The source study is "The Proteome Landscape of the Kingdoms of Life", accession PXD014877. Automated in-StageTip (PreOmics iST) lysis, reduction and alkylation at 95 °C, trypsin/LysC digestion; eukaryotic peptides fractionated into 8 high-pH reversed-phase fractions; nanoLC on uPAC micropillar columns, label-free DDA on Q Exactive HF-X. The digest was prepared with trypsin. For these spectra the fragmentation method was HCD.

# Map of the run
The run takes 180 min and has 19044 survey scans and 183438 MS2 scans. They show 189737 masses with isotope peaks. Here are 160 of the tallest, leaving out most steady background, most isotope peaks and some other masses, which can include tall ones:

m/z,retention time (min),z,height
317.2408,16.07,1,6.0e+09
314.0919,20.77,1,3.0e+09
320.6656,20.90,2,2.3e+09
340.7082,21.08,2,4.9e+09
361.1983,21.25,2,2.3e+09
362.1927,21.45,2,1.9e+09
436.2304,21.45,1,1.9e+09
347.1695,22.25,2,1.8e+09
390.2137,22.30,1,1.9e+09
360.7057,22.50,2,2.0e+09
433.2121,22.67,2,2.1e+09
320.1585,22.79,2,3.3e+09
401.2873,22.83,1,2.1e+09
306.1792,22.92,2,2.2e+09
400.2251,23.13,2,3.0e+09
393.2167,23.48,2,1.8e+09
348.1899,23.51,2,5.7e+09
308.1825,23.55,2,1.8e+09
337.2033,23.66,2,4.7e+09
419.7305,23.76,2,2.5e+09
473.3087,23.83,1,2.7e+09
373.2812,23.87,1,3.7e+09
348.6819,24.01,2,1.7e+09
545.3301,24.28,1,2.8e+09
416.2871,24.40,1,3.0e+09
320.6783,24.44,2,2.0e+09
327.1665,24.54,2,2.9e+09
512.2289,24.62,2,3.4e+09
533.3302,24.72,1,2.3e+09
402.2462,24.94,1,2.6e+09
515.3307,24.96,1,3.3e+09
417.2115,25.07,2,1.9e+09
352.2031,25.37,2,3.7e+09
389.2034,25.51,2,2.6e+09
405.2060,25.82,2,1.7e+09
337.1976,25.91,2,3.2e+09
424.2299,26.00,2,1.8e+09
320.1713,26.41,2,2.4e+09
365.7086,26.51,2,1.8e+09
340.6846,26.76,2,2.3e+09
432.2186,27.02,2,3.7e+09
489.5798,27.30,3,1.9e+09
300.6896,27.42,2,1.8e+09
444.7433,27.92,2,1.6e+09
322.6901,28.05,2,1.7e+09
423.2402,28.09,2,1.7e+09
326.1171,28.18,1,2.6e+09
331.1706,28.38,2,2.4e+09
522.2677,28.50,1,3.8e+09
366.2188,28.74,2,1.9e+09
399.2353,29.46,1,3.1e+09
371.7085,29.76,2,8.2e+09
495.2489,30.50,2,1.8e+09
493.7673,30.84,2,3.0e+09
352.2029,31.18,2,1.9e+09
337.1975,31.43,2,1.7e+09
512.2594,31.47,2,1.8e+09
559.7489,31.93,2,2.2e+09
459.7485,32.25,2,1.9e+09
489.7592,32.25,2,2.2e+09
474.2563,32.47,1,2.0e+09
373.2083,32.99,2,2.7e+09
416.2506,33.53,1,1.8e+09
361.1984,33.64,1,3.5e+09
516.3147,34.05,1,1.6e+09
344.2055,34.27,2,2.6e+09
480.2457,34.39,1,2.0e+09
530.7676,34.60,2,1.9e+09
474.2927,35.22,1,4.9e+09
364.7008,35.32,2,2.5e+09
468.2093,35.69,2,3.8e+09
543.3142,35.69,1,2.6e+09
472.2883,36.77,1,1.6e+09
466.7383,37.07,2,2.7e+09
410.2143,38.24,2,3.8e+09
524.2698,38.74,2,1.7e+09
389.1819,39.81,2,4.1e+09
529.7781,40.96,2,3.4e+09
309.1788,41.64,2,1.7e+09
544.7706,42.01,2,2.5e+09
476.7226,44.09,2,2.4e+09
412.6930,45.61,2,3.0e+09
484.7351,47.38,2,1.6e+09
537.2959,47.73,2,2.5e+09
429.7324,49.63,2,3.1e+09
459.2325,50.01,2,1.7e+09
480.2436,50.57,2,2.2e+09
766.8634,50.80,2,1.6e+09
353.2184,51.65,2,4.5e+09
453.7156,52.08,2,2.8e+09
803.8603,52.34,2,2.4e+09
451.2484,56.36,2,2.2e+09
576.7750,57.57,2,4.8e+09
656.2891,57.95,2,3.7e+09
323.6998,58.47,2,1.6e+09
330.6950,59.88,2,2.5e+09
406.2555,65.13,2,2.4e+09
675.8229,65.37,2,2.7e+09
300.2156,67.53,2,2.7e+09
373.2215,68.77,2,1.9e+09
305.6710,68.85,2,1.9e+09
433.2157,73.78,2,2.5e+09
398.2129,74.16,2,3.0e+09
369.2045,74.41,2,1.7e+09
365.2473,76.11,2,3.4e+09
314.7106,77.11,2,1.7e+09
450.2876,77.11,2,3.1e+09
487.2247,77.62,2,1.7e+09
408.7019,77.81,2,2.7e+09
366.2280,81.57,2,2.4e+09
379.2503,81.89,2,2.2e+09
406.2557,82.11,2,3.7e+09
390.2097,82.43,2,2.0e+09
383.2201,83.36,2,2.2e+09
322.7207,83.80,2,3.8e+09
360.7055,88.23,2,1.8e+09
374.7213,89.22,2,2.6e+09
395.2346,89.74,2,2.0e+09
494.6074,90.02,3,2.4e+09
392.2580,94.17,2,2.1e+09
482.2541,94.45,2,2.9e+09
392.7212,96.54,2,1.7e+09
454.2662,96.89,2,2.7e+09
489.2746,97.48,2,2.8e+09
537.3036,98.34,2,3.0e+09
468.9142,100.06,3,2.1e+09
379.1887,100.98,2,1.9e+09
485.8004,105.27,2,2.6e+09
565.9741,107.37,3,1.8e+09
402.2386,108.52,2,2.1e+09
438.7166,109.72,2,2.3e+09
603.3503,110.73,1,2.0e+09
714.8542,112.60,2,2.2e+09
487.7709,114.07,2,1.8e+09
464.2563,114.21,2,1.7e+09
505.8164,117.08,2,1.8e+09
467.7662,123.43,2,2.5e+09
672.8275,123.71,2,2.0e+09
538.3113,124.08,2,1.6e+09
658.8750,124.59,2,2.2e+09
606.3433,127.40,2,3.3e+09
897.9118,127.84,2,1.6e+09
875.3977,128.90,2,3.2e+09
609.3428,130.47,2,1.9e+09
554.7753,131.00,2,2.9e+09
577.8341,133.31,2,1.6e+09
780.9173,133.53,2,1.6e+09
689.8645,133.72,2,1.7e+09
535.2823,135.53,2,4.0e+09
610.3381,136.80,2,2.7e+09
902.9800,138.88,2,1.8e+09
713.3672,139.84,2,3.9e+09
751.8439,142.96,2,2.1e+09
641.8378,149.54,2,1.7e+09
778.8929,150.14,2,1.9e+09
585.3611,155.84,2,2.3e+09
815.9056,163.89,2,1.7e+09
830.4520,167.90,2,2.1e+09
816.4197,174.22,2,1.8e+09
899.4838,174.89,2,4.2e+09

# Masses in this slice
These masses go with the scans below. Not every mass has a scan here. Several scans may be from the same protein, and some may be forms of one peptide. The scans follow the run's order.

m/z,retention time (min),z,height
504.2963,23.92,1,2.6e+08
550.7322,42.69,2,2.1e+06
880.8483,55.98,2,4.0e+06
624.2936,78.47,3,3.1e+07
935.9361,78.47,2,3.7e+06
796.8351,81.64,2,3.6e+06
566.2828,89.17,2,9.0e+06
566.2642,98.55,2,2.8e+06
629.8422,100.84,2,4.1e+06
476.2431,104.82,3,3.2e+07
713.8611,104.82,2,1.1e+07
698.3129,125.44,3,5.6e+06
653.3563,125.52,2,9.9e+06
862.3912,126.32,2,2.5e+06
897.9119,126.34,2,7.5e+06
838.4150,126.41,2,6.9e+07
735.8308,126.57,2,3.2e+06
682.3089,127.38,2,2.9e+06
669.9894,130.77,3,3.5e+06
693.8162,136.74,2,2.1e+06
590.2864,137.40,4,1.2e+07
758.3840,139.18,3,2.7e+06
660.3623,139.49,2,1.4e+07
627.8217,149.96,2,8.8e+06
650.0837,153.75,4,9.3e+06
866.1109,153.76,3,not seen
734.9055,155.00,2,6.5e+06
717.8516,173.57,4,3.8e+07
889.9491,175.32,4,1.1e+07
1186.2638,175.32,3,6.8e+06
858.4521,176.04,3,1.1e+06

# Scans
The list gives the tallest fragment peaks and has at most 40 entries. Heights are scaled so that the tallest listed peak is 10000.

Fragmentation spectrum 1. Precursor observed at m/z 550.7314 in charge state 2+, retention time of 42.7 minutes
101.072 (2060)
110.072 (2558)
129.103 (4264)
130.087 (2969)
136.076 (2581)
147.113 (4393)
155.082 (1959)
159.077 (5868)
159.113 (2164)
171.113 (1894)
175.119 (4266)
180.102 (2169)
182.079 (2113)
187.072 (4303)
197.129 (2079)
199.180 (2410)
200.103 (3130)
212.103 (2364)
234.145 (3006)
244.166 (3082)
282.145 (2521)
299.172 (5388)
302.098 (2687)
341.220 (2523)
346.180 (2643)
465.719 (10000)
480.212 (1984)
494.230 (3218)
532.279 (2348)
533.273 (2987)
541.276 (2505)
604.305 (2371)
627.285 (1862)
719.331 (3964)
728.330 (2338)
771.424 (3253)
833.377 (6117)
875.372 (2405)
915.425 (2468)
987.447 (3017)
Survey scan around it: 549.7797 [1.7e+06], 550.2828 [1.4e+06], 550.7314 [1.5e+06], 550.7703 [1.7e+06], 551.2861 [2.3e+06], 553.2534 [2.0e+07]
Proposed sequence: DADATFGM(+15.99)EK (95%)
Protein: Condensin-2 complex subunit H2 (NCAPH2, A0A8V0XLC3)
Annotation:
129.10  y1-H2O
130.09  y1-NH3
147.11  y1
159.08  a2
187.07  b2
302.10  b3
480.21  y4
627.29  y5
728.33  y6
Looks chimeric with: LGPNDNDTVR, 2+, precursor 550.77. Ions: b2 171.11, y1 175.12, y5 604.31, y6 719.33, y7 833.38, y9 987.45

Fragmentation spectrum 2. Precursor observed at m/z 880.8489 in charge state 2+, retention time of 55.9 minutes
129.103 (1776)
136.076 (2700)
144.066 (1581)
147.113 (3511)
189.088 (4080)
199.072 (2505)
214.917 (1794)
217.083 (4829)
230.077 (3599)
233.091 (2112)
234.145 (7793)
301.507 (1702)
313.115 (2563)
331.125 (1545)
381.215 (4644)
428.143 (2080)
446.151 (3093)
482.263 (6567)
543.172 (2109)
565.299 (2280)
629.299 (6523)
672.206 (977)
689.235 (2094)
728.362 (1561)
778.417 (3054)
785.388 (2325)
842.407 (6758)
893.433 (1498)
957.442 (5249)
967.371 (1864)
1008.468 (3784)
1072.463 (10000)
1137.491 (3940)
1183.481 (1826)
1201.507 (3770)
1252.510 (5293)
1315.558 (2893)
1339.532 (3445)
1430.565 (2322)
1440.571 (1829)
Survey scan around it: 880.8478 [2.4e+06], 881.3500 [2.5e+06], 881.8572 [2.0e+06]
Proposed sequence: DTNDNEDDGGVM(+15.99)TFSK (99%)
Protein: Protein AATF (AATF, Q5ZIM6)
Annotation:
129.10  y1-H2O
147.11  y1
189.09  a2
199.07  b2-H2O
217.08  b2
230.08  ND internal
234.15  y2
313.12  b3-H2O
331.13  b3
381.22  y3
428.14  b4-H2O
446.15  b4
482.26  y4
543.17  b5-NH3
565.30  y5-CH4SO
629.30  y5
672.21  b6-NH3
689.24  b6
728.36  y6
785.39  y7
842.41  y8
893.43  y9-CH4SO
957.44  y9
1008.47  y10-CH4SO
1072.46  y10
1201.51  y11
1315.56  y12
1430.57  y13

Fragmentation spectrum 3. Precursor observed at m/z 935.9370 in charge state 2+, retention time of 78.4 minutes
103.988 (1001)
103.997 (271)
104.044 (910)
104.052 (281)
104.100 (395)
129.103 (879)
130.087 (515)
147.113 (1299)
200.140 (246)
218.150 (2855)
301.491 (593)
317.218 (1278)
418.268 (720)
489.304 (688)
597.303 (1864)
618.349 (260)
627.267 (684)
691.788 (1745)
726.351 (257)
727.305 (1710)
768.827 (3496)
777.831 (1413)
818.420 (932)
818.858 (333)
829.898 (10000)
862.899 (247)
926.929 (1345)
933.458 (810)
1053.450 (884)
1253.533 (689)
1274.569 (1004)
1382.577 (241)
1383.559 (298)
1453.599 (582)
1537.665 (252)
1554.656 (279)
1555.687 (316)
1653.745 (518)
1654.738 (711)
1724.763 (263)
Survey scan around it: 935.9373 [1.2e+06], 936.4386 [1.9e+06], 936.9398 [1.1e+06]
Proposed sequence: PDLRDPEDDAEEATVAK (99%)
Protein: Protein AATF (AATF, Q5ZIM6)
Annotation:
129.10  y1-H2O
130.09  y1-NH3
147.11  y1
200.14  y2-H2O
218.15  y2
317.22  y3
418.27  y4
489.30  y5
597.30  b5
618.35  y6
627.27  b11++
691.79  b12++
727.31  b13++
768.83  b14-H2O++
777.83  b14++
818.42  y8
818.86  b15-NH3++
829.90  y15++
862.90  b16++
926.93  parent-H2O++
933.46  y9
1053.45  b9
1253.53  b11
1274.57  y12
1382.58  b12
1453.60  b13
1554.66  b14
1653.75  b15
1654.74  b15 iso1
1724.76  b16

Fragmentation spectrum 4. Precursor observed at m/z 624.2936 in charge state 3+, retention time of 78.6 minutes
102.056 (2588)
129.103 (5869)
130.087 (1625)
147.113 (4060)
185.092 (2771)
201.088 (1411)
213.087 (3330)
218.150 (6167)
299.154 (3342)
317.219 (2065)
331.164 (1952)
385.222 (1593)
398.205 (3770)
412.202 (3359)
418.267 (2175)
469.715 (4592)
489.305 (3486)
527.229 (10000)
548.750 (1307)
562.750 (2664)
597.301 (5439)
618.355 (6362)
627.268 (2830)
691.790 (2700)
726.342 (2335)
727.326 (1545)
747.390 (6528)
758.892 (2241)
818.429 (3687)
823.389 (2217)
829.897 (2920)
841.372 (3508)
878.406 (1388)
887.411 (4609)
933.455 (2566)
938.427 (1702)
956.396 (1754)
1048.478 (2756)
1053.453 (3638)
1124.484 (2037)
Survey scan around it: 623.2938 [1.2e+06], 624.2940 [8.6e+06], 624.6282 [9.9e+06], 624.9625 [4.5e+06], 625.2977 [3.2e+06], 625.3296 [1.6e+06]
Same neutral mass as scan 3, at another charge and at about the same time. The peaks in common include scan 3's y1, y2, y3, y4, y5, y8, y9 and y15++.
Proposed sequence: PDLRDPEDDAEEATVAK (99%)
Protein: Protein AATF (AATF, Q5ZIM6)
Annotation:
102.06  Imm-E
129.10  y1-H2O
130.09  y1-NH3
147.11  y1
185.09  a2
201.09  AE internal
213.09  b2
218.15  y2
299.15  b5++
317.22  y3
385.22  DLR internal
412.20  b7++
418.27  y4
469.72  b8++
489.31  y5
527.23  b9++
562.75  b10++
597.30  b5
627.27  b11++
691.79  b12++
747.39  y7
818.43  y8
823.39  b7
829.90  y15++
878.41  y16-H2O++
887.41  y16++
933.46  y9
938.43  b8
1048.48  y10
1053.45  b9
1124.48  b10

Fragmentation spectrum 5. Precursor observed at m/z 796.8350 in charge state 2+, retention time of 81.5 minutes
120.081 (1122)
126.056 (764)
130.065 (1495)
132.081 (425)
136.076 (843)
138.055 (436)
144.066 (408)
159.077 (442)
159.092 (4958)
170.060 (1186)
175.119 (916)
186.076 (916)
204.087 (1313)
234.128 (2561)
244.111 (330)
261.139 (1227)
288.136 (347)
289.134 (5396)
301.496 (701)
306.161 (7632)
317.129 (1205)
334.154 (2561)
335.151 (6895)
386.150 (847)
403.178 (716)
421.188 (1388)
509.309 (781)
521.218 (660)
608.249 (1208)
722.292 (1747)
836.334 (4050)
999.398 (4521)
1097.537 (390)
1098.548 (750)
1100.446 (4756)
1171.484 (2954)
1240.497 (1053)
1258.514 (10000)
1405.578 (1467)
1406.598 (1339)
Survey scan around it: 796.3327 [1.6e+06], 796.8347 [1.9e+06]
Proposed sequence: WFSATYNNSADC(+57.02)R as its M+1 isotope (99%)
Protein: Condensin-2 complex subunit H2 (NCAPH2, A0A8V0XLC3)
Annotation:
120.08  Imm-F
136.08  Imm-Y
159.08  SA internal
159.09  Imm-W
175.12  y1
306.16  a2
334.15  b2
335.15  y2
403.18  b3-H2O
421.19  b3
521.22  y4
608.25  y5
722.29  y6
836.33  y7
999.40  y8
1100.45  y9
1171.48  y10
1240.50  b11-NH3
1258.51  y11
1405.58  y12

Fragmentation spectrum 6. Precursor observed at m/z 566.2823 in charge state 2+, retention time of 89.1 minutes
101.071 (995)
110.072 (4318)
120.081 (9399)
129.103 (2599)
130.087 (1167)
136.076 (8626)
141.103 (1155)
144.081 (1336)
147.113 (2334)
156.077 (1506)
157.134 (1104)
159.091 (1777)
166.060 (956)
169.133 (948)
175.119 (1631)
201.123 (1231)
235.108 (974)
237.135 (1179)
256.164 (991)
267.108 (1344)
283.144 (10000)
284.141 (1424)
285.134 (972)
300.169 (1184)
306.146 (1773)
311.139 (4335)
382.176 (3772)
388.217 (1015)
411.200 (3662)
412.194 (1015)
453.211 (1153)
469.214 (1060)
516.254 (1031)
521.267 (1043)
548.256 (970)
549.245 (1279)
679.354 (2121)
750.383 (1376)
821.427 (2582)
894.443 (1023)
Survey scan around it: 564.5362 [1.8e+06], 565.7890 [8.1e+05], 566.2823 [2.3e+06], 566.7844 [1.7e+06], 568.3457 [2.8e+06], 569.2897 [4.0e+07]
Proposed sequence: FYAALPGQQH (99%)
Protein: Mediator of RNA polymerase II transcription subunit 1 (MED1, Q15648, Homo sapiens)
Annotation:
101.07  Imm-Q
110.07  Imm-H
120.08  Imm-F
136.08  Imm-Y
156.08  y1
235.11  YA internal
256.16  AAL internal
267.11  y2-NH3
283.14  a2
306.15  YAA internal
311.14  b2
382.18  b3
411.20  PGQQ internal
412.19  y3
453.21  b4
469.21  y4
549.25  y5-NH3
679.35  y6
750.38  y7
821.43  y8

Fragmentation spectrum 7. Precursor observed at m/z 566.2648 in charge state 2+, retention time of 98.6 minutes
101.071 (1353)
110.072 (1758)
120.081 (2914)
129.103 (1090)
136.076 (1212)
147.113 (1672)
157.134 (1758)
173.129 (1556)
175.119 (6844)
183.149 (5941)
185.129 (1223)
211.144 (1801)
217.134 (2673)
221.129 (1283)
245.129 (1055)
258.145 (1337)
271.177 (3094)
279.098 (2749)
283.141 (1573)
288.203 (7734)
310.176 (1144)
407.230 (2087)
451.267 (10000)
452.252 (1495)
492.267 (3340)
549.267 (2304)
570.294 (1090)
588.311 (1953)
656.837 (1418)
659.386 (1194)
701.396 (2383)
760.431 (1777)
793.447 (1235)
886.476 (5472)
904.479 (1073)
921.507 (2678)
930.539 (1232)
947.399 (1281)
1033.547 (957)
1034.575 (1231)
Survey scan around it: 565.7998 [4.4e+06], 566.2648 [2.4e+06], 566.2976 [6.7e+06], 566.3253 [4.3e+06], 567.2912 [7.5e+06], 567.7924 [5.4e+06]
Proposed sequence: IAMMDYPYK (90%)
Protein: Dipeptidyl peptidase 2 (DPP7, A0A8V1AEN9)
Annotation:
129.10  y1-H2O
136.08  Imm-Y
147.11  y1
157.13  a2
185.13  b2
310.18  y2
407.23  y3
570.29  y4
947.40  y7

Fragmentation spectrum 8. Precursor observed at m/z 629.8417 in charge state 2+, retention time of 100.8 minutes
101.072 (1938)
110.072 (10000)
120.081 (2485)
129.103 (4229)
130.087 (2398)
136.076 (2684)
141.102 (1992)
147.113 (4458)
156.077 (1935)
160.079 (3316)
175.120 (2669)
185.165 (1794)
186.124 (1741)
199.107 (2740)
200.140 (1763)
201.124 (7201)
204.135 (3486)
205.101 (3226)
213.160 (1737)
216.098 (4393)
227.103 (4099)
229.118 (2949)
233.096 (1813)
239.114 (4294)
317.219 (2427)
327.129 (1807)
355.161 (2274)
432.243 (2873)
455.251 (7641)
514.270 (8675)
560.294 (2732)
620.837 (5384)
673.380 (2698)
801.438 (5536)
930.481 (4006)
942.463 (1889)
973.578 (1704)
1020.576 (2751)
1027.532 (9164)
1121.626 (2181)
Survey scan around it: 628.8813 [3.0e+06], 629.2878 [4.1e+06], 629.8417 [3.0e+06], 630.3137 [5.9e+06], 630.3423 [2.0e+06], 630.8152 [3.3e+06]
Proposed sequence: HTYLQAIDLGK (99%)
Protein: Methanethiol oxidase (SELENBP1, A0A8V1AGP5)
Annotation:
101.07  Imm-Q
110.07  Imm-H
129.10  y1-H2O
130.09  y1-NH3
136.08  Imm-Y
147.11  y1
186.12  y2-H2O
204.14  y2
239.11  b2
317.22  y3
432.24  y4
620.84  parent-H2O++
942.46  b8
1020.58  y9
1121.63  y10

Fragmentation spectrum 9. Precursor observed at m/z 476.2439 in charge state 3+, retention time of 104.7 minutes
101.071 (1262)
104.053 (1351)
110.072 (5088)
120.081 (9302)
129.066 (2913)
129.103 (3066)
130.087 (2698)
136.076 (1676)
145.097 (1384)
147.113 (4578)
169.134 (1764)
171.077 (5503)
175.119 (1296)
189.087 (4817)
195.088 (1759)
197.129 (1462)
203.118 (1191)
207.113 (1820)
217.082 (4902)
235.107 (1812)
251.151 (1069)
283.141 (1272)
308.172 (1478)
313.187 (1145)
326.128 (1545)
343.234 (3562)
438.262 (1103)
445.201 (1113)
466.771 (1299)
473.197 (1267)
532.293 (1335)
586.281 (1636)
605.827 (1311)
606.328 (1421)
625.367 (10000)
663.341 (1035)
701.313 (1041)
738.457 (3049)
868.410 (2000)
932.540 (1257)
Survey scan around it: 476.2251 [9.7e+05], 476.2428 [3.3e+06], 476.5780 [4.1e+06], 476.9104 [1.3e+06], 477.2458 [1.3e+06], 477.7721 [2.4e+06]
Proposed sequence: TDFMGHLPANPVK (99%)
Protein: Dipeptidyl peptidase 2 (DPP7, A0A8V1AEN9)
Annotation:
104.05  Imm-M
110.07  Imm-H
120.08  Imm-F
129.10  y1-H2O
130.09  y1-NH3
147.11  y1
169.13  PV-CO internal
189.09  a2
195.09  GH internal
197.13  PV internal
217.08  b2
251.15  HL internal
283.14  PAN internal
308.17  GHL internal
313.19  y6++
326.13  MGH internal
343.23  y3
438.26  y8++
466.77  y9++
473.20  FMGH internal
532.29  y10++
605.83  y11++
606.33  y11++ iso1
625.37  y6
663.34  y12++
738.46  y7
932.54  y9

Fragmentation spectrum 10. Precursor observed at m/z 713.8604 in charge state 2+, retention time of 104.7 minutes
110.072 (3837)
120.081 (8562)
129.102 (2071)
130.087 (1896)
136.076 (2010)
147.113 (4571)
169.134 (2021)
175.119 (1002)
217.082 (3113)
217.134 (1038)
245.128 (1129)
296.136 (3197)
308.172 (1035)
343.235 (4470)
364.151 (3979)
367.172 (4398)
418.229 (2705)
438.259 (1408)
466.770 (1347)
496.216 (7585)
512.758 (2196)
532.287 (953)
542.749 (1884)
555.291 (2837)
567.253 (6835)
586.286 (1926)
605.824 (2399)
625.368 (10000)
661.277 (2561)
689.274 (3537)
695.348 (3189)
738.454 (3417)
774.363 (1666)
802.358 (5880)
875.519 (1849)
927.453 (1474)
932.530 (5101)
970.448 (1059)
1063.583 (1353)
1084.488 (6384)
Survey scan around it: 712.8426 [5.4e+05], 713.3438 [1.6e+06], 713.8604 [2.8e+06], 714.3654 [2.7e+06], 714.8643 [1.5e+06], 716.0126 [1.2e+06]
Same neutral mass as scan 9, in a different charge state and at about the same time. Recurring here: that scan's y3, y6, y7, y8++, y9, y9++, y10++ and y11++.
Proposed sequence: TDFMGHLPANPVK (99%)
Protein: Dipeptidyl peptidase 2 (DPP7, A0A8V1AEN9)
Annotation:
110.07  Imm-H
120.08  Imm-F
129.10  y1-H2O
130.09  y1-NH3
147.11  y1
217.08  b2
308.17  GHL internal
343.24  y3
364.15  b3
438.26  y8++
466.77  y9++
532.29  y10++
542.75  b10++
605.82  y11++
625.37  y6
661.28  a6
689.27  b6
738.45  y7
774.36  a7
802.36  b7
875.52  y8
932.53  y9
970.45  b9
1063.58  y10
1084.49  b10

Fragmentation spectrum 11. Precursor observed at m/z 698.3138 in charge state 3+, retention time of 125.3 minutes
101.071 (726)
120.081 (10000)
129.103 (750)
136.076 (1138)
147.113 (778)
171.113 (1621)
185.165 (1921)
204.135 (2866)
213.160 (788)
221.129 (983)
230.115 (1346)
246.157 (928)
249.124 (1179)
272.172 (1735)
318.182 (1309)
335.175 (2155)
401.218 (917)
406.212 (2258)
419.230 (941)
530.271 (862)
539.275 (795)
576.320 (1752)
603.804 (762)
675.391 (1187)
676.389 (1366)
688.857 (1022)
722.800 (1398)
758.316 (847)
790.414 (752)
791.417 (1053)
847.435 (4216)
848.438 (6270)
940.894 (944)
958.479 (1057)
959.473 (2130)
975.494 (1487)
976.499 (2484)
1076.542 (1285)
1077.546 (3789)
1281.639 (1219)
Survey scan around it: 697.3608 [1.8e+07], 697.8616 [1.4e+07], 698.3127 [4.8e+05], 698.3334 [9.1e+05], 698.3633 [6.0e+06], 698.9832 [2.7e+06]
Proposed sequence: LVSFMAPIDHC(+57.02)TMNDDAR (60%)
Protein: Protein AATF (AATF, Q5ZIM6), if the peptide is right
Annotation:
120.08  Imm-F
185.17  a2
213.16  b2
246.16  y2
722.80  y12++
758.32  y13++
940.89  y16++
Looks chimeric with: LGFTQGDVGLAMGK, 2+, precursor 697.36. Ions: y1 147.11, b2 171.11, y2 204.14, b3 318.18, y3 335.18, y4 406.21, b4 419.23, y6 576.32, y7 675.39, y8 790.41, y9 847.44, y10 975.49, y11 1076.54

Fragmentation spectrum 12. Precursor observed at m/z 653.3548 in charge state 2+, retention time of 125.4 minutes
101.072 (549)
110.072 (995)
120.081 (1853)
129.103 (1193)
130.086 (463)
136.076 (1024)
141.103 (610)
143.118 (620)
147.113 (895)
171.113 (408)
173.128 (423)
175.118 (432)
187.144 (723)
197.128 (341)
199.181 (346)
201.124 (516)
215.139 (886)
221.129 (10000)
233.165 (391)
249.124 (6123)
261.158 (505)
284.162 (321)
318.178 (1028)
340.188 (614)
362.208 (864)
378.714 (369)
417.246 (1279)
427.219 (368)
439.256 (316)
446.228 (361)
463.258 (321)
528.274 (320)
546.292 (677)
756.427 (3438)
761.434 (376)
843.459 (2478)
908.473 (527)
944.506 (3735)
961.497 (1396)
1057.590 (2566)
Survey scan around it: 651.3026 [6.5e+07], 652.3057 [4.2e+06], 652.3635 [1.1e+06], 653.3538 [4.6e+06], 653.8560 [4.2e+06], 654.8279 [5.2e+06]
Proposed sequence: TFLTSPLEVGNK (99%)
Protein: Rap guanine nucleotide exchange factor 6 (RAPGEF6, A0A8V0YWD7)
Annotation:
120.08  Imm-F
129.10  y1-H2O
130.09  y1-NH3
147.11  y1
187.14  LT-CO internal
197.13  LT-H2O internal
215.14  LT internal
221.13  a2
249.12  b2
261.16  y2
318.18  y3
340.19  PLE internal
362.21  b3
378.71  y7++
417.25  y4
427.22  SPLE internal
439.26  PLEV internal
463.26  b4
528.27  y5-H2O
546.29  y5
756.43  y7
843.46  y8
944.51  y9
1057.59  y10

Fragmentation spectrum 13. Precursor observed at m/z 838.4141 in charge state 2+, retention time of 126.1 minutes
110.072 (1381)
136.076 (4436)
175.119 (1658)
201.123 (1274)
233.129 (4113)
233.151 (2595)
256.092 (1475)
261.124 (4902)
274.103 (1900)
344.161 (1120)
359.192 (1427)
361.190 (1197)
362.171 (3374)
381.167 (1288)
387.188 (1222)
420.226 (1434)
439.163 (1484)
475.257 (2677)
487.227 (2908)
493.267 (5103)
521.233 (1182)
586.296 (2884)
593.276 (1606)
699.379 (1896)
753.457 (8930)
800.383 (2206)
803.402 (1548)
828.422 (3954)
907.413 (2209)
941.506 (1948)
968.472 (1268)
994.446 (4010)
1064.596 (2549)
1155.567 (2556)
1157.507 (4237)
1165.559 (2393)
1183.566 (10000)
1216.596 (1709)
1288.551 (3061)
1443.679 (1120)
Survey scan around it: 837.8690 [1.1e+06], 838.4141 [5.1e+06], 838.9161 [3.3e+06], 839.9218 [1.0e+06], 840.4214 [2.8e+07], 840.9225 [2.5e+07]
Proposed sequence: GWHPGPPAPAGSAPYTL (90%)
Protein: Protein AATF (AATF, Q5ZIM6)
Annotation:
110.07  Imm-H
136.08  Imm-Y
233.15  y2
344.16  PYT-H2O internal
362.17  PYT internal
381.17  b3
420.23  PGPPA internal
475.26  y4-H2O
493.27  y4
800.38  b8
968.47  b10
1155.57  a13
1165.56  b13-H2O
1183.57  b13
1443.68  b15
Looks chimeric with: GTDIMYSGTIDC(+57.02)WR, 2+, precursor 837.87. Ions: y1 175.12, b3 274.10, b4 387.19, y3 521.23, y7 907.41, y8 994.45, y9 1157.51, y10 1288.55

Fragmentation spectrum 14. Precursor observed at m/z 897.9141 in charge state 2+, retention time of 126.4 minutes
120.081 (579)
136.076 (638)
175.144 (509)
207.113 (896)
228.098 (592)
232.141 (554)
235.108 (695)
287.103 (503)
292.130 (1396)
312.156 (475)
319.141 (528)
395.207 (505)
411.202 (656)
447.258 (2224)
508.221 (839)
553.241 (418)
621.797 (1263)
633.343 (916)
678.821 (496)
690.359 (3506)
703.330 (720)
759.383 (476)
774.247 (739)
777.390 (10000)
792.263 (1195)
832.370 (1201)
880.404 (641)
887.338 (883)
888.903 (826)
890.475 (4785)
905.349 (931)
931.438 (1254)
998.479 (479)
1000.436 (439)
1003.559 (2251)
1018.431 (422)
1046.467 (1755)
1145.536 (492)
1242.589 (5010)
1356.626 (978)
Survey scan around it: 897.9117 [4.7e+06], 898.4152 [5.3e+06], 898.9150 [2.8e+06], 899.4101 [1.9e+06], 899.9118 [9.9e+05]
Proposed sequence: AYGFNPVDVENGHYGR (99%)
Protein: Methanethiol oxidase (SELENBP1, A0A8V1AGP5)
Annotation:
120.08  Imm-F
136.08  Imm-Y
207.11  a2
232.14  y2
235.11  b2
292.13  b3
312.16  PVD internal
319.14  GFN internal
395.21  y3
553.24  b5
621.80  y11++
678.82  y12++
703.33  y6
832.37  y7
888.90  parent-H2O++
931.44  y8
1046.47  y9
1145.54  y10
1242.59  y11
1356.63  y12

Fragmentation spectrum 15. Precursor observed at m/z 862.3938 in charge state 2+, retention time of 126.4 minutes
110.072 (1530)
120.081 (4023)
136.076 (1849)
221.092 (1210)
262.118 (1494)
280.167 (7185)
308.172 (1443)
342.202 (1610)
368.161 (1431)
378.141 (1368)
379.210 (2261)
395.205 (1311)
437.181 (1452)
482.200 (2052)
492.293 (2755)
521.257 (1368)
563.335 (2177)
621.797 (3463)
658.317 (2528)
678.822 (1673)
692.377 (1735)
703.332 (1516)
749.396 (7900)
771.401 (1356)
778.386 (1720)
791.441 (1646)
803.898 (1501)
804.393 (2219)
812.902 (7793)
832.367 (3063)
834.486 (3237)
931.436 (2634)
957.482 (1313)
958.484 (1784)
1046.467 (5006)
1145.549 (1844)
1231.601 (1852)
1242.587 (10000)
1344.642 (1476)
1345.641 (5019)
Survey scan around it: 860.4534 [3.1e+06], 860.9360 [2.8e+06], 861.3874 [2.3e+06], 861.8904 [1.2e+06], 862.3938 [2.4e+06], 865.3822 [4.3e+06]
Relative to scan 14, this peptide measures about 71.04 Da lighter. Shared peaks include that scan's y6, y7, y8, y9, y10, y11, y11++ and y12++. Moved by the same mass: scan 14's b3 to 221.09 (b2 here), b5 to 482.20 (b4 here).
Proposed sequence: YGFNPVDVENGHYGR (99%)
Protein: Methanethiol oxidase (SELENBP1, A0A8V1AGP5)
Annotation:
110.07  Imm-H
120.08  Imm-F
136.08  Imm-Y
221.09  b2
368.16  b3
395.21  y3
482.20  b4
621.80  y11++
678.82  y12++
703.33  y6
832.37  y7
931.44  y8
1046.47  y9
1145.55  y10
1242.59  y11

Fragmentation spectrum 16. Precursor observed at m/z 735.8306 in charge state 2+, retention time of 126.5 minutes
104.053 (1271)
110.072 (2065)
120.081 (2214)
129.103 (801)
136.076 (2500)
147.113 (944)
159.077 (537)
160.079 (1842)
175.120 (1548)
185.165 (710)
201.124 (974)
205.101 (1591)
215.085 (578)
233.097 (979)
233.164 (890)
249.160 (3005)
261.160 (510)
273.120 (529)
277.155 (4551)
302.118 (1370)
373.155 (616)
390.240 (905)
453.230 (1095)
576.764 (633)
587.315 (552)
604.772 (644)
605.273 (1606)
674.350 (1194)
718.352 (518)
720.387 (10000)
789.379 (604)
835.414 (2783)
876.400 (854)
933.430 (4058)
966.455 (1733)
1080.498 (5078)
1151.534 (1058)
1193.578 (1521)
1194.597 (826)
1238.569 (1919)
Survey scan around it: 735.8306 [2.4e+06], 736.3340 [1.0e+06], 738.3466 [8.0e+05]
Proposed sequence: MTSANMDPAVMFR (99%)
Protein: Rap guanine nucleotide exchange factor 6 (RAPGEF6, A0A8V0YWD7)
Annotation:
104.05  Imm-M
120.08  Imm-F
159.08  SA internal
175.12  y1
205.10  a2
215.09  b2-H2O
233.10  b2
273.12  SAN internal
302.12  b3-H2O
373.16  b4-H2O
453.23  y3
720.39  y6
835.41  y7
966.46  y8
1080.50  y9
1151.53  y10
1238.57  y11

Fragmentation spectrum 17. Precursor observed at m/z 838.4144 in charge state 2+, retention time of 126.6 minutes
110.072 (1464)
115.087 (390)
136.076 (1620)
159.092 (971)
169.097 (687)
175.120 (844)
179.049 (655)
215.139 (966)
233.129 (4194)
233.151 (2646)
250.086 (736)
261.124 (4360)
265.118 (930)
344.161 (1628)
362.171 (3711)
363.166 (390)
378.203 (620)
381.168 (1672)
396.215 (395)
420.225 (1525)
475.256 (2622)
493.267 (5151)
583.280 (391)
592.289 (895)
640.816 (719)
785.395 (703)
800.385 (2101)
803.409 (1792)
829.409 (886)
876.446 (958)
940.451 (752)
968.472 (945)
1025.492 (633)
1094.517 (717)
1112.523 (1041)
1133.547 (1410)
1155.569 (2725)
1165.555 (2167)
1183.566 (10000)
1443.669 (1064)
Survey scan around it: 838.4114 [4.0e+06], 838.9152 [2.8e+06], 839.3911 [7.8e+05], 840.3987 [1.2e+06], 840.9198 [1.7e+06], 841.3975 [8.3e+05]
Same precursor as scan 13. The peaks in common include scan 13's b3, b8, b10, b13, b15, y2 and y4.
Proposed sequence: GWHPGPPAPAGSAPYTL (99%)
Protein: Protein AATF (AATF, Q5ZIM6)
Annotation:
110.07  Imm-H
136.08  Imm-Y
159.09  Imm-W
169.10  PA internal
215.14  y2-H2O
233.13  PY-CO internal
233.15  y2
261.12  PY internal
265.12  YT internal
344.16  PYT-H2O internal
362.17  PYT internal
378.20  y3-H2O
381.17  b3
396.22  y3
420.23  PGPPA internal
475.26  y4-H2O
493.27  y4
583.28  b13-H2O++
592.29  b13++
640.82  b14++
800.39  b8
829.41  parent-H2O++
876.45  y9
968.47  b10
1025.49  b11
1094.52  b12-H2O
1112.52  b12
1155.57  a13
1165.56  b13-H2O
1183.57  b13
1443.67  b15

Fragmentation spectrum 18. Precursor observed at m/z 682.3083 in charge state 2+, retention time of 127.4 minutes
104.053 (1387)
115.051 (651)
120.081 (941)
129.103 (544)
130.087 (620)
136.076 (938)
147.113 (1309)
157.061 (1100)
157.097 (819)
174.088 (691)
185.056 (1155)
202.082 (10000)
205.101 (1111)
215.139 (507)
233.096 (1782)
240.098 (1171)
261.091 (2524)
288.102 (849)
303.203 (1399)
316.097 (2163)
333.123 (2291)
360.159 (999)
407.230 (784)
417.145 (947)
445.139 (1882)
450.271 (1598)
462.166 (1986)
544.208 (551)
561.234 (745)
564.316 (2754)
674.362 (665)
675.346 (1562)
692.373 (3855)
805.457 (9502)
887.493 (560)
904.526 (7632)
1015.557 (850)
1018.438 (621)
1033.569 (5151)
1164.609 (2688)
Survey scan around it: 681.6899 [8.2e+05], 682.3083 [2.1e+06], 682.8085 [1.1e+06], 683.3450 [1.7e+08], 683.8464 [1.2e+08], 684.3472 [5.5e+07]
Proposed sequence: TMIAMMDYPYK (70%)
Protein: Dipeptidyl peptidase 2 (DPP7, A0A8V1AEN9), if the peptide is right
Annotation:
104.05  Imm-M
129.10  y1-H2O
130.09  y1-NH3
136.08  Imm-Y
147.11  y1
205.10  a2
233.10  b2
407.23  y3
1018.44  y8

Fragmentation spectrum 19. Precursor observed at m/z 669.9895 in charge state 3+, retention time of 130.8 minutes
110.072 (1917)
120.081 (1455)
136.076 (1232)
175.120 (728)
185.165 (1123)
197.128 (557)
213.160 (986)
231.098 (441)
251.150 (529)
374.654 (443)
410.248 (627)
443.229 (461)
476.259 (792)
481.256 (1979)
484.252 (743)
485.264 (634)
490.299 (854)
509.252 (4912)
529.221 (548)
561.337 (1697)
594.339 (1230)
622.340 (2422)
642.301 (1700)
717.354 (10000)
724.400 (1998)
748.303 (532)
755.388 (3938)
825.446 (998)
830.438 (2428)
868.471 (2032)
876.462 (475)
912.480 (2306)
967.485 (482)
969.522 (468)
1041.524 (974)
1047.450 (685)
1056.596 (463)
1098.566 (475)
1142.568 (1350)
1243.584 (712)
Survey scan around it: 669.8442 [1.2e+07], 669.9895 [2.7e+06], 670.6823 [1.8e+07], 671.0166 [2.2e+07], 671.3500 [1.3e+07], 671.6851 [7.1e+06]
Proposed sequence: VLAYGFNPVDVEN(+0.98)GHYGR (35%)
Protein: Methanethiol oxidase (SELENBP1, A0A8V1AGP5), if the peptide is right
Annotation:
110.07  Imm-H
120.08  Imm-F
136.08  Imm-Y
175.12  y1
185.17  a2
213.16  b2
1047.45  y9
1243.58  y11

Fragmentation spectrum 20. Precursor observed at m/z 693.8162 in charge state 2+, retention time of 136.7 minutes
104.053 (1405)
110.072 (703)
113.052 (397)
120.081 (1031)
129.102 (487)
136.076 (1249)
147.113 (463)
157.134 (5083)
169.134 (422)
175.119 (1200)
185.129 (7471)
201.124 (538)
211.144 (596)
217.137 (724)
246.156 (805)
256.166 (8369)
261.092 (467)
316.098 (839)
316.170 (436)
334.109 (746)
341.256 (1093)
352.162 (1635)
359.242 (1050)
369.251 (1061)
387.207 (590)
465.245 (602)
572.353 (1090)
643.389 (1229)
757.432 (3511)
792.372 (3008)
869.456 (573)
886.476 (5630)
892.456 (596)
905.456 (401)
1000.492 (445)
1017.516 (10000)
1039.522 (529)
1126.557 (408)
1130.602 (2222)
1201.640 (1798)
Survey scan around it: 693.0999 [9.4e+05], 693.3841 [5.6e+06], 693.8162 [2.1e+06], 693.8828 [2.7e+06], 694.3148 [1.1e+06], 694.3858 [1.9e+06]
Proposed sequence: DSMFLPPC(+57.02)SFGK as its M+1 isotope (80%)
Protein: Rap guanine nucleotide exchange factor 6 (RAPGEF6, A0A8V0YWD7), if the peptide is right
Annotation:
104.05  Imm-M
120.08  Imm-F
129.10  y1-H2O
147.11  y1
316.10  b3-H2O
334.11  b3
792.37  y7
905.46  y8

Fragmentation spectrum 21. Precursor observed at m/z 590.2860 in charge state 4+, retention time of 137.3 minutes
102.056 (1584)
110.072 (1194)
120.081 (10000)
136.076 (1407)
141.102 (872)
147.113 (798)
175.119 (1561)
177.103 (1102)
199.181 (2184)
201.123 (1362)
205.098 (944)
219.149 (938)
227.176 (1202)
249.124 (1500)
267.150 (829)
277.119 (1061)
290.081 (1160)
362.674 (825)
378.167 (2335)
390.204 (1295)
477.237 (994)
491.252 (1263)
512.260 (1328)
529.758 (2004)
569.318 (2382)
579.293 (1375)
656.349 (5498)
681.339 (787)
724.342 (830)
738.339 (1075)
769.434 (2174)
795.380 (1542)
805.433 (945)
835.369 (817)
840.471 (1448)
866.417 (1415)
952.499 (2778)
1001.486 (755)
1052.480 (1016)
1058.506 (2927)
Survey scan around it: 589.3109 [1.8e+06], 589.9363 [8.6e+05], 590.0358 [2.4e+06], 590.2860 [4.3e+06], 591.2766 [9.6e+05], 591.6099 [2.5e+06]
Proposed sequence: FLHNPDAAEGFVGC(+57.02)ALSGTVHR as its M+3 isotope (90%)
Protein: Methanethiol oxidase (SELENBP1, A0A8V1AGP5)
Annotation:
102.06  Imm-E
110.07  Imm-H
120.08  Imm-F
175.12  y1
177.10  GF-CO internal
201.12  LS internal
205.10  GF internal
362.67  b6++
512.26  b4
569.32  y5
656.35  y6
724.34  b6
769.43  y7
795.38  b7
840.47  y8
866.42  b8
1052.48  b10

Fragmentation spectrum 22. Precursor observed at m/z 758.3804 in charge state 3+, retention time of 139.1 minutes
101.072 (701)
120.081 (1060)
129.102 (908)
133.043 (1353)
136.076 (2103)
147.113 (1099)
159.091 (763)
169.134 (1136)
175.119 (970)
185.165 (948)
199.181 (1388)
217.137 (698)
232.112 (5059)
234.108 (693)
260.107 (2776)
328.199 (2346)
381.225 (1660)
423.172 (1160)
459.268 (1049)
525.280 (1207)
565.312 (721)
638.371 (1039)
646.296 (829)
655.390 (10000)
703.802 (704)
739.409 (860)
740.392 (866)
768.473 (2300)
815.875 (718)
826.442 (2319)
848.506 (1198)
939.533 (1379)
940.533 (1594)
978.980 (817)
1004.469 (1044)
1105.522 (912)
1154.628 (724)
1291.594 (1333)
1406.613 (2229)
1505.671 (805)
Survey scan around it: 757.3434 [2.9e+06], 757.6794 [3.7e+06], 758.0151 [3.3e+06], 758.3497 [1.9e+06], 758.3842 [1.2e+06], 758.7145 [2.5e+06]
Proposed sequence: VIDRFEDETADDVLPVGNIR (90%)
Protein: Protein AATF (AATF, Q5ZIM6)
Annotation:
120.08  Imm-F
175.12  y1
185.17  a2
328.20  y6++
459.27  y4
646.30  b11++
655.39  y6
703.80  b12++
768.47  y7
1004.47  b8
1105.52  b9
1291.59  b11
1406.61  b12
1505.67  b13

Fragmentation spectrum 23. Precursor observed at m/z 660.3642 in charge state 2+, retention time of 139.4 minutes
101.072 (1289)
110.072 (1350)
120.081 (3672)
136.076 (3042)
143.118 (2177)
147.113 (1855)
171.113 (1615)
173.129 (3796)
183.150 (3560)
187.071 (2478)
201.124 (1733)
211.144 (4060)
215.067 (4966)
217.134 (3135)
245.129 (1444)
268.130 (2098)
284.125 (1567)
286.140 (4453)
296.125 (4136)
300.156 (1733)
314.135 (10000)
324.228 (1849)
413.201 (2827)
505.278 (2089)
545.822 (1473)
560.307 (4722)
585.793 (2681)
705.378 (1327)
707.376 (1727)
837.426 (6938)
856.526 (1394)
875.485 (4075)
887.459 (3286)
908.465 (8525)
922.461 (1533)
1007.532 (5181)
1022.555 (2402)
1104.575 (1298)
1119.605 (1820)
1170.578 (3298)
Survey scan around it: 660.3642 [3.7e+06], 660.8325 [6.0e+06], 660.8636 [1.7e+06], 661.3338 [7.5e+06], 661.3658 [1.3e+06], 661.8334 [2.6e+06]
Proposed sequence: SLPFGLESTQLK (90%)
Protein: Dipeptidyl peptidase 2 (DPP7, A0A8V1AEN9)
Annotation:
101.07  Imm-Q
120.08  Imm-F
147.11  y1
173.13  a2
201.12  b2
300.16  GLE internal
560.31  y10++
705.38  y6
875.49  y8
1022.56  y9
1119.61  y10

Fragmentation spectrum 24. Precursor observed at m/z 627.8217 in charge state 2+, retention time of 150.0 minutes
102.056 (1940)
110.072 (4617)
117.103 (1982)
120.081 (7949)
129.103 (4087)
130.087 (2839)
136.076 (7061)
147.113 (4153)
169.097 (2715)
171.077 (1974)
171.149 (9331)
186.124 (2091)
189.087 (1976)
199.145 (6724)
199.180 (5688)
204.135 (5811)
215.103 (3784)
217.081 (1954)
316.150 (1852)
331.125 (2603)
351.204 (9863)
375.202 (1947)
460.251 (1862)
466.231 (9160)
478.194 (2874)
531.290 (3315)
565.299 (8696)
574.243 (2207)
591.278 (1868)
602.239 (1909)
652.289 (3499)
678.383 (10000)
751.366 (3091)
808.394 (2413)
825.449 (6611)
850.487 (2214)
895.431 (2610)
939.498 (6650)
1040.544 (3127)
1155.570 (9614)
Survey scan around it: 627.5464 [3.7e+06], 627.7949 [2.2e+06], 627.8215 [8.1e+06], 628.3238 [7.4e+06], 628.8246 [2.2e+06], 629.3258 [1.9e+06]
Proposed sequence: VN(+0.98)TNFLVDFGK (99%)
Protein: Methanethiol oxidase (SELENBP1, A0A8V1AGP5)
Annotation:
120.08  Imm-F
129.10  y1-H2O
130.09  y1-NH3
147.11  y1
186.12  y2-H2O
189.09  N(+0.98)T-CO internal
204.14  y2
215.10  b2
217.08  N(+0.98)T internal
316.15  b3
331.13  N(+0.98)TN internal
351.20  y3
375.20  NFL internal
466.23  y4
478.19  N(+0.98)TNF internal
565.30  y5
678.38  y6
825.45  y7
939.50  y8
1040.54  y9
1155.57  y10

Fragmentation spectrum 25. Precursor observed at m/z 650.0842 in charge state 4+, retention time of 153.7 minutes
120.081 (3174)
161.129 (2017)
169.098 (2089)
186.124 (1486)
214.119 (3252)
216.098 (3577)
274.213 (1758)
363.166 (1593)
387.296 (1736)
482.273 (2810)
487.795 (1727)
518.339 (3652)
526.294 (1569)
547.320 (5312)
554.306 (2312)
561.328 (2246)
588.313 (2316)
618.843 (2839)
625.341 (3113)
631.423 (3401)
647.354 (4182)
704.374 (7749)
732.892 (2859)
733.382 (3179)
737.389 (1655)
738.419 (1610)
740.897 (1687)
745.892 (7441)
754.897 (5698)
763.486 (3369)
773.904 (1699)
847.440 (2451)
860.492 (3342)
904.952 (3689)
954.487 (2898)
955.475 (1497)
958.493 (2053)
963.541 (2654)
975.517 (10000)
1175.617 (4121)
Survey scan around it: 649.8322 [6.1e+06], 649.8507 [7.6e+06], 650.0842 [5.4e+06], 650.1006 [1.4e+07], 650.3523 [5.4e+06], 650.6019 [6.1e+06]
Proposed sequence: VNTNFLVDFGK(+58.01)EPDGPALAHEIR (35%)
Protein: Methanethiol oxidase (SELENBP1, A0A8V1AGP5), if the peptide is right
Annotation:
120.08  Imm-F
186.12  a2
214.12  b2
363.17  TNF internal
482.27  y9++
554.31  y4
588.31  y11++
625.34  y5
963.54  y9
1175.62  y11

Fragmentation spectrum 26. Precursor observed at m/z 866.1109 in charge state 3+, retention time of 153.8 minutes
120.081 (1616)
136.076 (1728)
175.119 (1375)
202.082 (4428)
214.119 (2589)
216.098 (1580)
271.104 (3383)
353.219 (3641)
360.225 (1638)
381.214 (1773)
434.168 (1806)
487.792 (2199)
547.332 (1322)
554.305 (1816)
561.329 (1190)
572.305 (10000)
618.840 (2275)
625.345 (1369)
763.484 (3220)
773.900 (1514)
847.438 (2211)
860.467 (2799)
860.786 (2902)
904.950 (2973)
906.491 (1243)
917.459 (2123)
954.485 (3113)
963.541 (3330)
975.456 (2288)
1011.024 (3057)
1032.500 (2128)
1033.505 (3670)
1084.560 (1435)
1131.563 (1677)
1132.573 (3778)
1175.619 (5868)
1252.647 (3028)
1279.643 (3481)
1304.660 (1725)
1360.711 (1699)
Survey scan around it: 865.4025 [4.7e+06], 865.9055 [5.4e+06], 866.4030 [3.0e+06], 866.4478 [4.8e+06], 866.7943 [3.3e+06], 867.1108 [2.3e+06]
Proposed sequence: VNTNFLVDFGK(+57.02)EPDGPALAHEIR (70%)
Protein: Methanethiol oxidase (SELENBP1, A0A8V1AGP5), if the peptide is right
Annotation:
120.08  Imm-F
175.12  y1
214.12  b2
216.10  NT internal
353.22  PALA internal
360.23  FLV internal
554.31  y4
625.35  y5
773.90  y14++
847.44  y15++
904.95  y16++
954.49  y17++
963.54  y9
1011.02  y18++
1033.51  b9-NH3
1084.56  y19++
1132.57  y20-H2O++
1175.62  y11
1304.66  y12

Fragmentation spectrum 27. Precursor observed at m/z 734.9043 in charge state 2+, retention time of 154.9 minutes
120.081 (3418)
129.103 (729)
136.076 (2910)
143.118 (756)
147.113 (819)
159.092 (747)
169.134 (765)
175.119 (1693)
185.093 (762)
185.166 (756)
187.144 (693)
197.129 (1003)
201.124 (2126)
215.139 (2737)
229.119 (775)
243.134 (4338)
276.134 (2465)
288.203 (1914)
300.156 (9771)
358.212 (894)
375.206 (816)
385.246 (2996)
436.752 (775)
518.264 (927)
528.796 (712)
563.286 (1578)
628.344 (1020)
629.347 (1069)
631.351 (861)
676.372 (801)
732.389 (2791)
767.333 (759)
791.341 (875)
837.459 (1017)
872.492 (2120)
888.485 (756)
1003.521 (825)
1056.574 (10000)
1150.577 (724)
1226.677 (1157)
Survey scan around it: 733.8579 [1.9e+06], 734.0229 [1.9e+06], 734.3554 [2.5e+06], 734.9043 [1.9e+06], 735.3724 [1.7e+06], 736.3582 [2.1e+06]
Proposed sequence: IEGLPSPVITWEK (99%)
Protein: Immunoglobulin superfamily DCC subclass member 4 (IGDCC4, A0A8V0Z4L9)
Annotation:
129.10  y1-H2O
147.11  y1
159.09  Imm-W
169.13  PV-CO internal
185.09  PS internal
197.13  PV internal
215.14  a2
243.13  b2
300.16  b3
436.75  y7++
528.80  y9++
563.29  y4
676.37  y5
872.49  y7
1056.57  y9
1226.68  y11

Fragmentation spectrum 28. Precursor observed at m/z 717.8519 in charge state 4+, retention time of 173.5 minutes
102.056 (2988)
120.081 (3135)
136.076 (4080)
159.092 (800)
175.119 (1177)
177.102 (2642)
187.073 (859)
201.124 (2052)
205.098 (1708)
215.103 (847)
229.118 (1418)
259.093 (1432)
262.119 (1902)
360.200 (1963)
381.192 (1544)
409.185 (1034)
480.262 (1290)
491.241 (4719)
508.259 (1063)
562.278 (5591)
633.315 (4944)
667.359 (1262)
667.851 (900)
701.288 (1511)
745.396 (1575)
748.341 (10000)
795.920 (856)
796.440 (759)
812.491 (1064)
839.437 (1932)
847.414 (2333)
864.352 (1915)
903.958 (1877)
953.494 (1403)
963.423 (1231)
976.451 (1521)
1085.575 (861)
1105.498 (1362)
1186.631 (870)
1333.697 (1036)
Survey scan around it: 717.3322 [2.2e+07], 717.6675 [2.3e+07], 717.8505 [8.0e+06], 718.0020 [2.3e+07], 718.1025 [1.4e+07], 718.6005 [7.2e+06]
Proposed sequence: none found

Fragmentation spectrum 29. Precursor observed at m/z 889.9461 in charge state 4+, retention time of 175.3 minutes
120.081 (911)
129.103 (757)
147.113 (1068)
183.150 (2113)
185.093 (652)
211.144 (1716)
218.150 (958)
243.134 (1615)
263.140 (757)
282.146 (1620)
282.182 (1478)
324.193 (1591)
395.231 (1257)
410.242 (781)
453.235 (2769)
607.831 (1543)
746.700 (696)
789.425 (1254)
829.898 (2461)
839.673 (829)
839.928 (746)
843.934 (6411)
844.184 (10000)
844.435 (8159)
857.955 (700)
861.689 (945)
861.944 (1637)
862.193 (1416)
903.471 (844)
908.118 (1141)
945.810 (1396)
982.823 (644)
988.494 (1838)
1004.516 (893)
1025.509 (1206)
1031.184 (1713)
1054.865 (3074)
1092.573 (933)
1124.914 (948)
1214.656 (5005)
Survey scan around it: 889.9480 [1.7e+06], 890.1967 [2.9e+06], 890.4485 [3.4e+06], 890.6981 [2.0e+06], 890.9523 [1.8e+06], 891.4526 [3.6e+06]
Against scan 3, this peptide measures about 1685.90 Da heavier. Shared peaks include that scan's y1, y2 and y15++.
Proposed sequence: (+42.01)-AAPLAQQLEELLNPRPDLRDPEDDAEEATVAK (90%)
Protein: Protein AATF (AATF, Q5ZIM6)
Annotation:
129.10  y1-H2O
147.11  y1
185.09  b2
218.15  y2
282.15  b3
282.18  APL internal
395.23  b4
410.24  PLAQ internal
746.70  y20+++
829.90  y15++
843.93  y30++++
844.18  y30++++ iso1
844.44  y30++++ iso2
861.69  y31++++
861.94  y31++++ iso1
862.19  y31++++ iso2
908.12  y24+++
945.81  y25+++
988.49  y26+++
1031.18  y27+++
1054.87  y28+++
1092.57  y29+++
1124.91  y30+++

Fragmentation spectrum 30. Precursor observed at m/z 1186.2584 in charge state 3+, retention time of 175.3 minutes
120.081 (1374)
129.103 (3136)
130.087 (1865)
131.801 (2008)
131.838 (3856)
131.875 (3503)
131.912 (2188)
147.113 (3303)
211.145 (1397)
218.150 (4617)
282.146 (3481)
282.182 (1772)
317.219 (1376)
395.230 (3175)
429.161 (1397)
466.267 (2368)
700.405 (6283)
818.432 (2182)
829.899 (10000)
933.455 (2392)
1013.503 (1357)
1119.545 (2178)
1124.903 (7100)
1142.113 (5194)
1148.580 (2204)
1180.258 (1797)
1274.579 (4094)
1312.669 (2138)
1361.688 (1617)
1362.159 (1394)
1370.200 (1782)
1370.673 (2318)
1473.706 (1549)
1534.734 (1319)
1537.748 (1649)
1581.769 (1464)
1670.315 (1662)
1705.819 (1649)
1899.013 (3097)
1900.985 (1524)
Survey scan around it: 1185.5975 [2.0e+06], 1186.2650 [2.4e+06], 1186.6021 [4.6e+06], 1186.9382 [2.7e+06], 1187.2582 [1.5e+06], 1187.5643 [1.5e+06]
Same neutral mass as scan 29, at another charge and at about the same time. Recurring here: scan 29's b3, b4, y1, y2, y15++ and y30+++.
Proposed sequence: (+42.01)-AAPLAQQLEELLNPRPDLRDPEDDAEEATVAK (90%)
Protein: Protein AATF (AATF, Q5ZIM6)
Annotation:
129.10  y1-H2O
130.09  y1-NH3
147.11  y1
211.15  PL internal
218.15  y2
282.15  b3
282.18  APL internal
317.22  y3
395.23  b4
466.27  b5
818.43  y8
829.90  y15++
933.46  y9
1119.55  y20++
1124.90  y30+++
1142.11  b20++
1148.58  y31+++
1180.26  parent-H2O+++
1274.58  y12
1312.67  b23++
1370.20  b24++
1473.71  y26-NH3++
1534.73  b27++
1537.75  y27-NH3++
1581.77  y28++
1670.32  b30++
1899.01  b17

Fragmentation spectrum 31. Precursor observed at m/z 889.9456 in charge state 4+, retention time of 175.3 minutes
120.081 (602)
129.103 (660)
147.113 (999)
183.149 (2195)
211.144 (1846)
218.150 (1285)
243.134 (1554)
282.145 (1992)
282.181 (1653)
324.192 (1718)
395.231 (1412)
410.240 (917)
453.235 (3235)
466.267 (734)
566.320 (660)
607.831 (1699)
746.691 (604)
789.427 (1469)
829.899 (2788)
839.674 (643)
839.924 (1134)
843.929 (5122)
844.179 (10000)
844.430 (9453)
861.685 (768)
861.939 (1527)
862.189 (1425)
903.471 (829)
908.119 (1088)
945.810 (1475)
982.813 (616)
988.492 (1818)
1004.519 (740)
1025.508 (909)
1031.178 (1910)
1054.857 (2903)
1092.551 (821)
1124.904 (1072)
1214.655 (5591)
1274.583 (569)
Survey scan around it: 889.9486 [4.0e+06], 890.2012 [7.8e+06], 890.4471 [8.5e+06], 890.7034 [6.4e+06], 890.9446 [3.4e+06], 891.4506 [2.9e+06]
The same neutral mass as scan 30, at another charge and at about the same time. The peaks in common include scan 30's b3, b4, b5, y1, y2, y12, y15++ and y30+++.
Proposed sequence: (+42.01)-AAPLAQQLEELLNPRPDLRDPEDDAEEATVAK (90%)
Protein: Protein AATF (AATF, Q5ZIM6)
Annotation:
129.10  y1-H2O
147.11  y1
218.15  y2
282.15  b3
282.18  APL internal
395.23  b4
410.24  PLAQ internal
466.27  b5
746.69  y20+++
829.90  y15++
843.93  y30++++
844.18  y30++++ iso1
844.43  y30++++ iso2
861.69  y31++++
861.94  y31++++ iso1
862.19  y31++++ iso2
908.12  y24+++
945.81  y25+++
988.49  y26+++
1031.18  y27+++
1054.86  y28+++
1092.55  y29+++
1124.90  y30+++
1274.58  y12

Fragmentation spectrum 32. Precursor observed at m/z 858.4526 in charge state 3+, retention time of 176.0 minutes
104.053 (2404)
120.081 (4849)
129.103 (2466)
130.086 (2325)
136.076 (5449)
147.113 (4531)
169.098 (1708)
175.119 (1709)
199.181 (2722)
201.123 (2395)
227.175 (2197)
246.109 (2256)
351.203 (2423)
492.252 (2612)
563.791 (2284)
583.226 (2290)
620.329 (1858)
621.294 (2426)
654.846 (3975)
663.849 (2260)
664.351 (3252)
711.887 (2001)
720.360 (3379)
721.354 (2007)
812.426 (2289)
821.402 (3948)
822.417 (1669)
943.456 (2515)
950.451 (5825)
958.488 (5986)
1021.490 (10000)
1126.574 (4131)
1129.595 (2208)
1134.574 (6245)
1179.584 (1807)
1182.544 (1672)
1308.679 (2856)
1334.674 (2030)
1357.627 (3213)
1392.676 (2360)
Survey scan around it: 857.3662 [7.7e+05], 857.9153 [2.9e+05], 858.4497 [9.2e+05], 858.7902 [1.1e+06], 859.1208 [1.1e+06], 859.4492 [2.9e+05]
Proposed sequence: KAETIQADTPALSLIAETVEDMVK (99%)
Protein: Mediator of RNA polymerase II transcription subunit 1 (MED1, Q15648, Homo sapiens)
Annotation:
104.05  Imm-M
129.10  y1-H2O
130.09  y1-NH3
147.11  y1
169.10  PA internal
199.18  LI-CO internal
201.12  LS internal
227.18  LI internal
492.25  y4
563.79  b11++
620.33  b12++
621.29  y5
654.85  b13-H2O++
663.85  b13++
664.35  b13++ iso1
711.89  b14-NH3++
720.36  y6
821.40  y7
950.45  y8
958.49  b9
1021.49  y9
1126.57  b11
1134.57  y10
1308.68  b13-H2O
1334.67  y12

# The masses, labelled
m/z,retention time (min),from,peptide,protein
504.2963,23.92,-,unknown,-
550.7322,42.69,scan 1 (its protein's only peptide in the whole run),DADATFGM(+15.99)EK,NCAPH2 (rests on one peptide)
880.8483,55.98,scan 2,DTNDNEDDGGVM(+15.99)TFSK,AATF
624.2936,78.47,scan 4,PDLRDPEDDAEEATVAK,AATF
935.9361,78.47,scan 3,PDLRDPEDDAEEATVAK,AATF
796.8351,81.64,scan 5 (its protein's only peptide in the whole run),WFSATYNNSADC(+57.02)R as its M+1 isotope,NCAPH2 (rests on one peptide)
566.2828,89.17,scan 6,FYAALPGQQH,MED1
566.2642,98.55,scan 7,IAMMDYPYK,DPP7
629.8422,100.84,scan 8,HTYLQAIDLGK,SELENBP1
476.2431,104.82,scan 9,TDFMGHLPANPVK,DPP7
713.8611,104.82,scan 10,TDFMGHLPANPVK,DPP7
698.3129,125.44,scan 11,LVSFMAPIDHC(+57.02)TMNDDAR (uncertain),"AATF, if the peptide is right"
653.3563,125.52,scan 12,TFLTSPLEVGNK,RAPGEF6
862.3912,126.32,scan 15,YGFNPVDVENGHYGR,SELENBP1
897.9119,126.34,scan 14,AYGFNPVDVENGHYGR,SELENBP1
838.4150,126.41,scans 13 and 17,GWHPGPPAPAGSAPYTL,AATF
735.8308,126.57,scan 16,MTSANMDPAVMFR,RAPGEF6
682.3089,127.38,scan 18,TMIAMMDYPYK (uncertain),"DPP7, if the peptide is right"
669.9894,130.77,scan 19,VLAYGFNPVDVEN(+0.98)GHYGR (only a guess),"SELENBP1, if the peptide is right"
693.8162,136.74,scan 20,DSMFLPPC(+57.02)SFGK as its M+1 isotope (uncertain),"RAPGEF6, if the peptide is right"
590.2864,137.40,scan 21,FLHNPDAAEGFVGC(+57.02)ALSGTVHR as its M+3 isotope,SELENBP1
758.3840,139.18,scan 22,VIDRFEDETADDVLPVGNIR,AATF
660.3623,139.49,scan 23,SLPFGLESTQLK,DPP7
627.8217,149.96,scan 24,VN(+0.98)TNFLVDFGK,SELENBP1
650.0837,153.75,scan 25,VNTNFLVDFGK(+58.01)EPDGPALAHEIR (only a guess),"SELENBP1, if the peptide is right"
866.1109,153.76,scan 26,VNTNFLVDFGK(+57.02)EPDGPALAHEIR (uncertain),"SELENBP1, if the peptide is right"
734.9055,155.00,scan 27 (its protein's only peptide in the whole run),IEGLPSPVITWEK,IGDCC4 (rests on one peptide)
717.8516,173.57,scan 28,unknown,-
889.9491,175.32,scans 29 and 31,(+42.01)-AAPLAQQLEELLNPRPDLRDPEDDAEEATVAK,AATF
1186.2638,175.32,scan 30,(+42.01)-AAPLAQQLEELLNPRPDLRDPEDDAEEATVAK,AATF
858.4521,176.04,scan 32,KAETIQADTPALSLIAETVEDMVK,MED1

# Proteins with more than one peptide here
- Scans 1 and 5: 2 peptides of Condensin-2 complex subunit H2 (NCAPH2, A0A8V0XLC3). These scans cover residues 221-230 and 480-492 of its 727 residues.
- Scans 2, 3, 4, 13, 17, 22, 29, 30 and 31: 5 peptides of Protein AATF (AATF, Q5ZIM6). These scans cover residues 2-53, 196-211 and 558-574 of its 574 residues. Scan 11 may belong here too.
- Scans 6 and 32: 2 peptides of Mediator of RNA polymerase II transcription subunit 1 (MED1, Q15648, Homo sapiens). These scans cover residues 363-372 and 514-537 of its 1581 residues.
- Scans 7, 9, 10 and 23: 3 peptides of Dipeptidyl peptidase 2 (DPP7, A0A8V1AEN9). These scans cover residues 184-195 and 340-361 of its 565 residues. Scan 18 may belong here too.
- Scans 8, 14, 15, 21 and 24: 5 peptides of Methanethiol oxidase (SELENBP1, A0A8V1AGP5). These scans cover residues 193-208, 218-228, 237-258 and 420-430 of its 454 residues. Scans 19, 25 and 26 may belong here too.
- Scans 12 and 16: 2 peptides of Rap guanine nucleotide exchange factor 6 (RAPGEF6, A0A8V0YWD7). These scans cover residues 451-462 and 1061-1073 of its 1657 residues. Scan 20 may belong here too.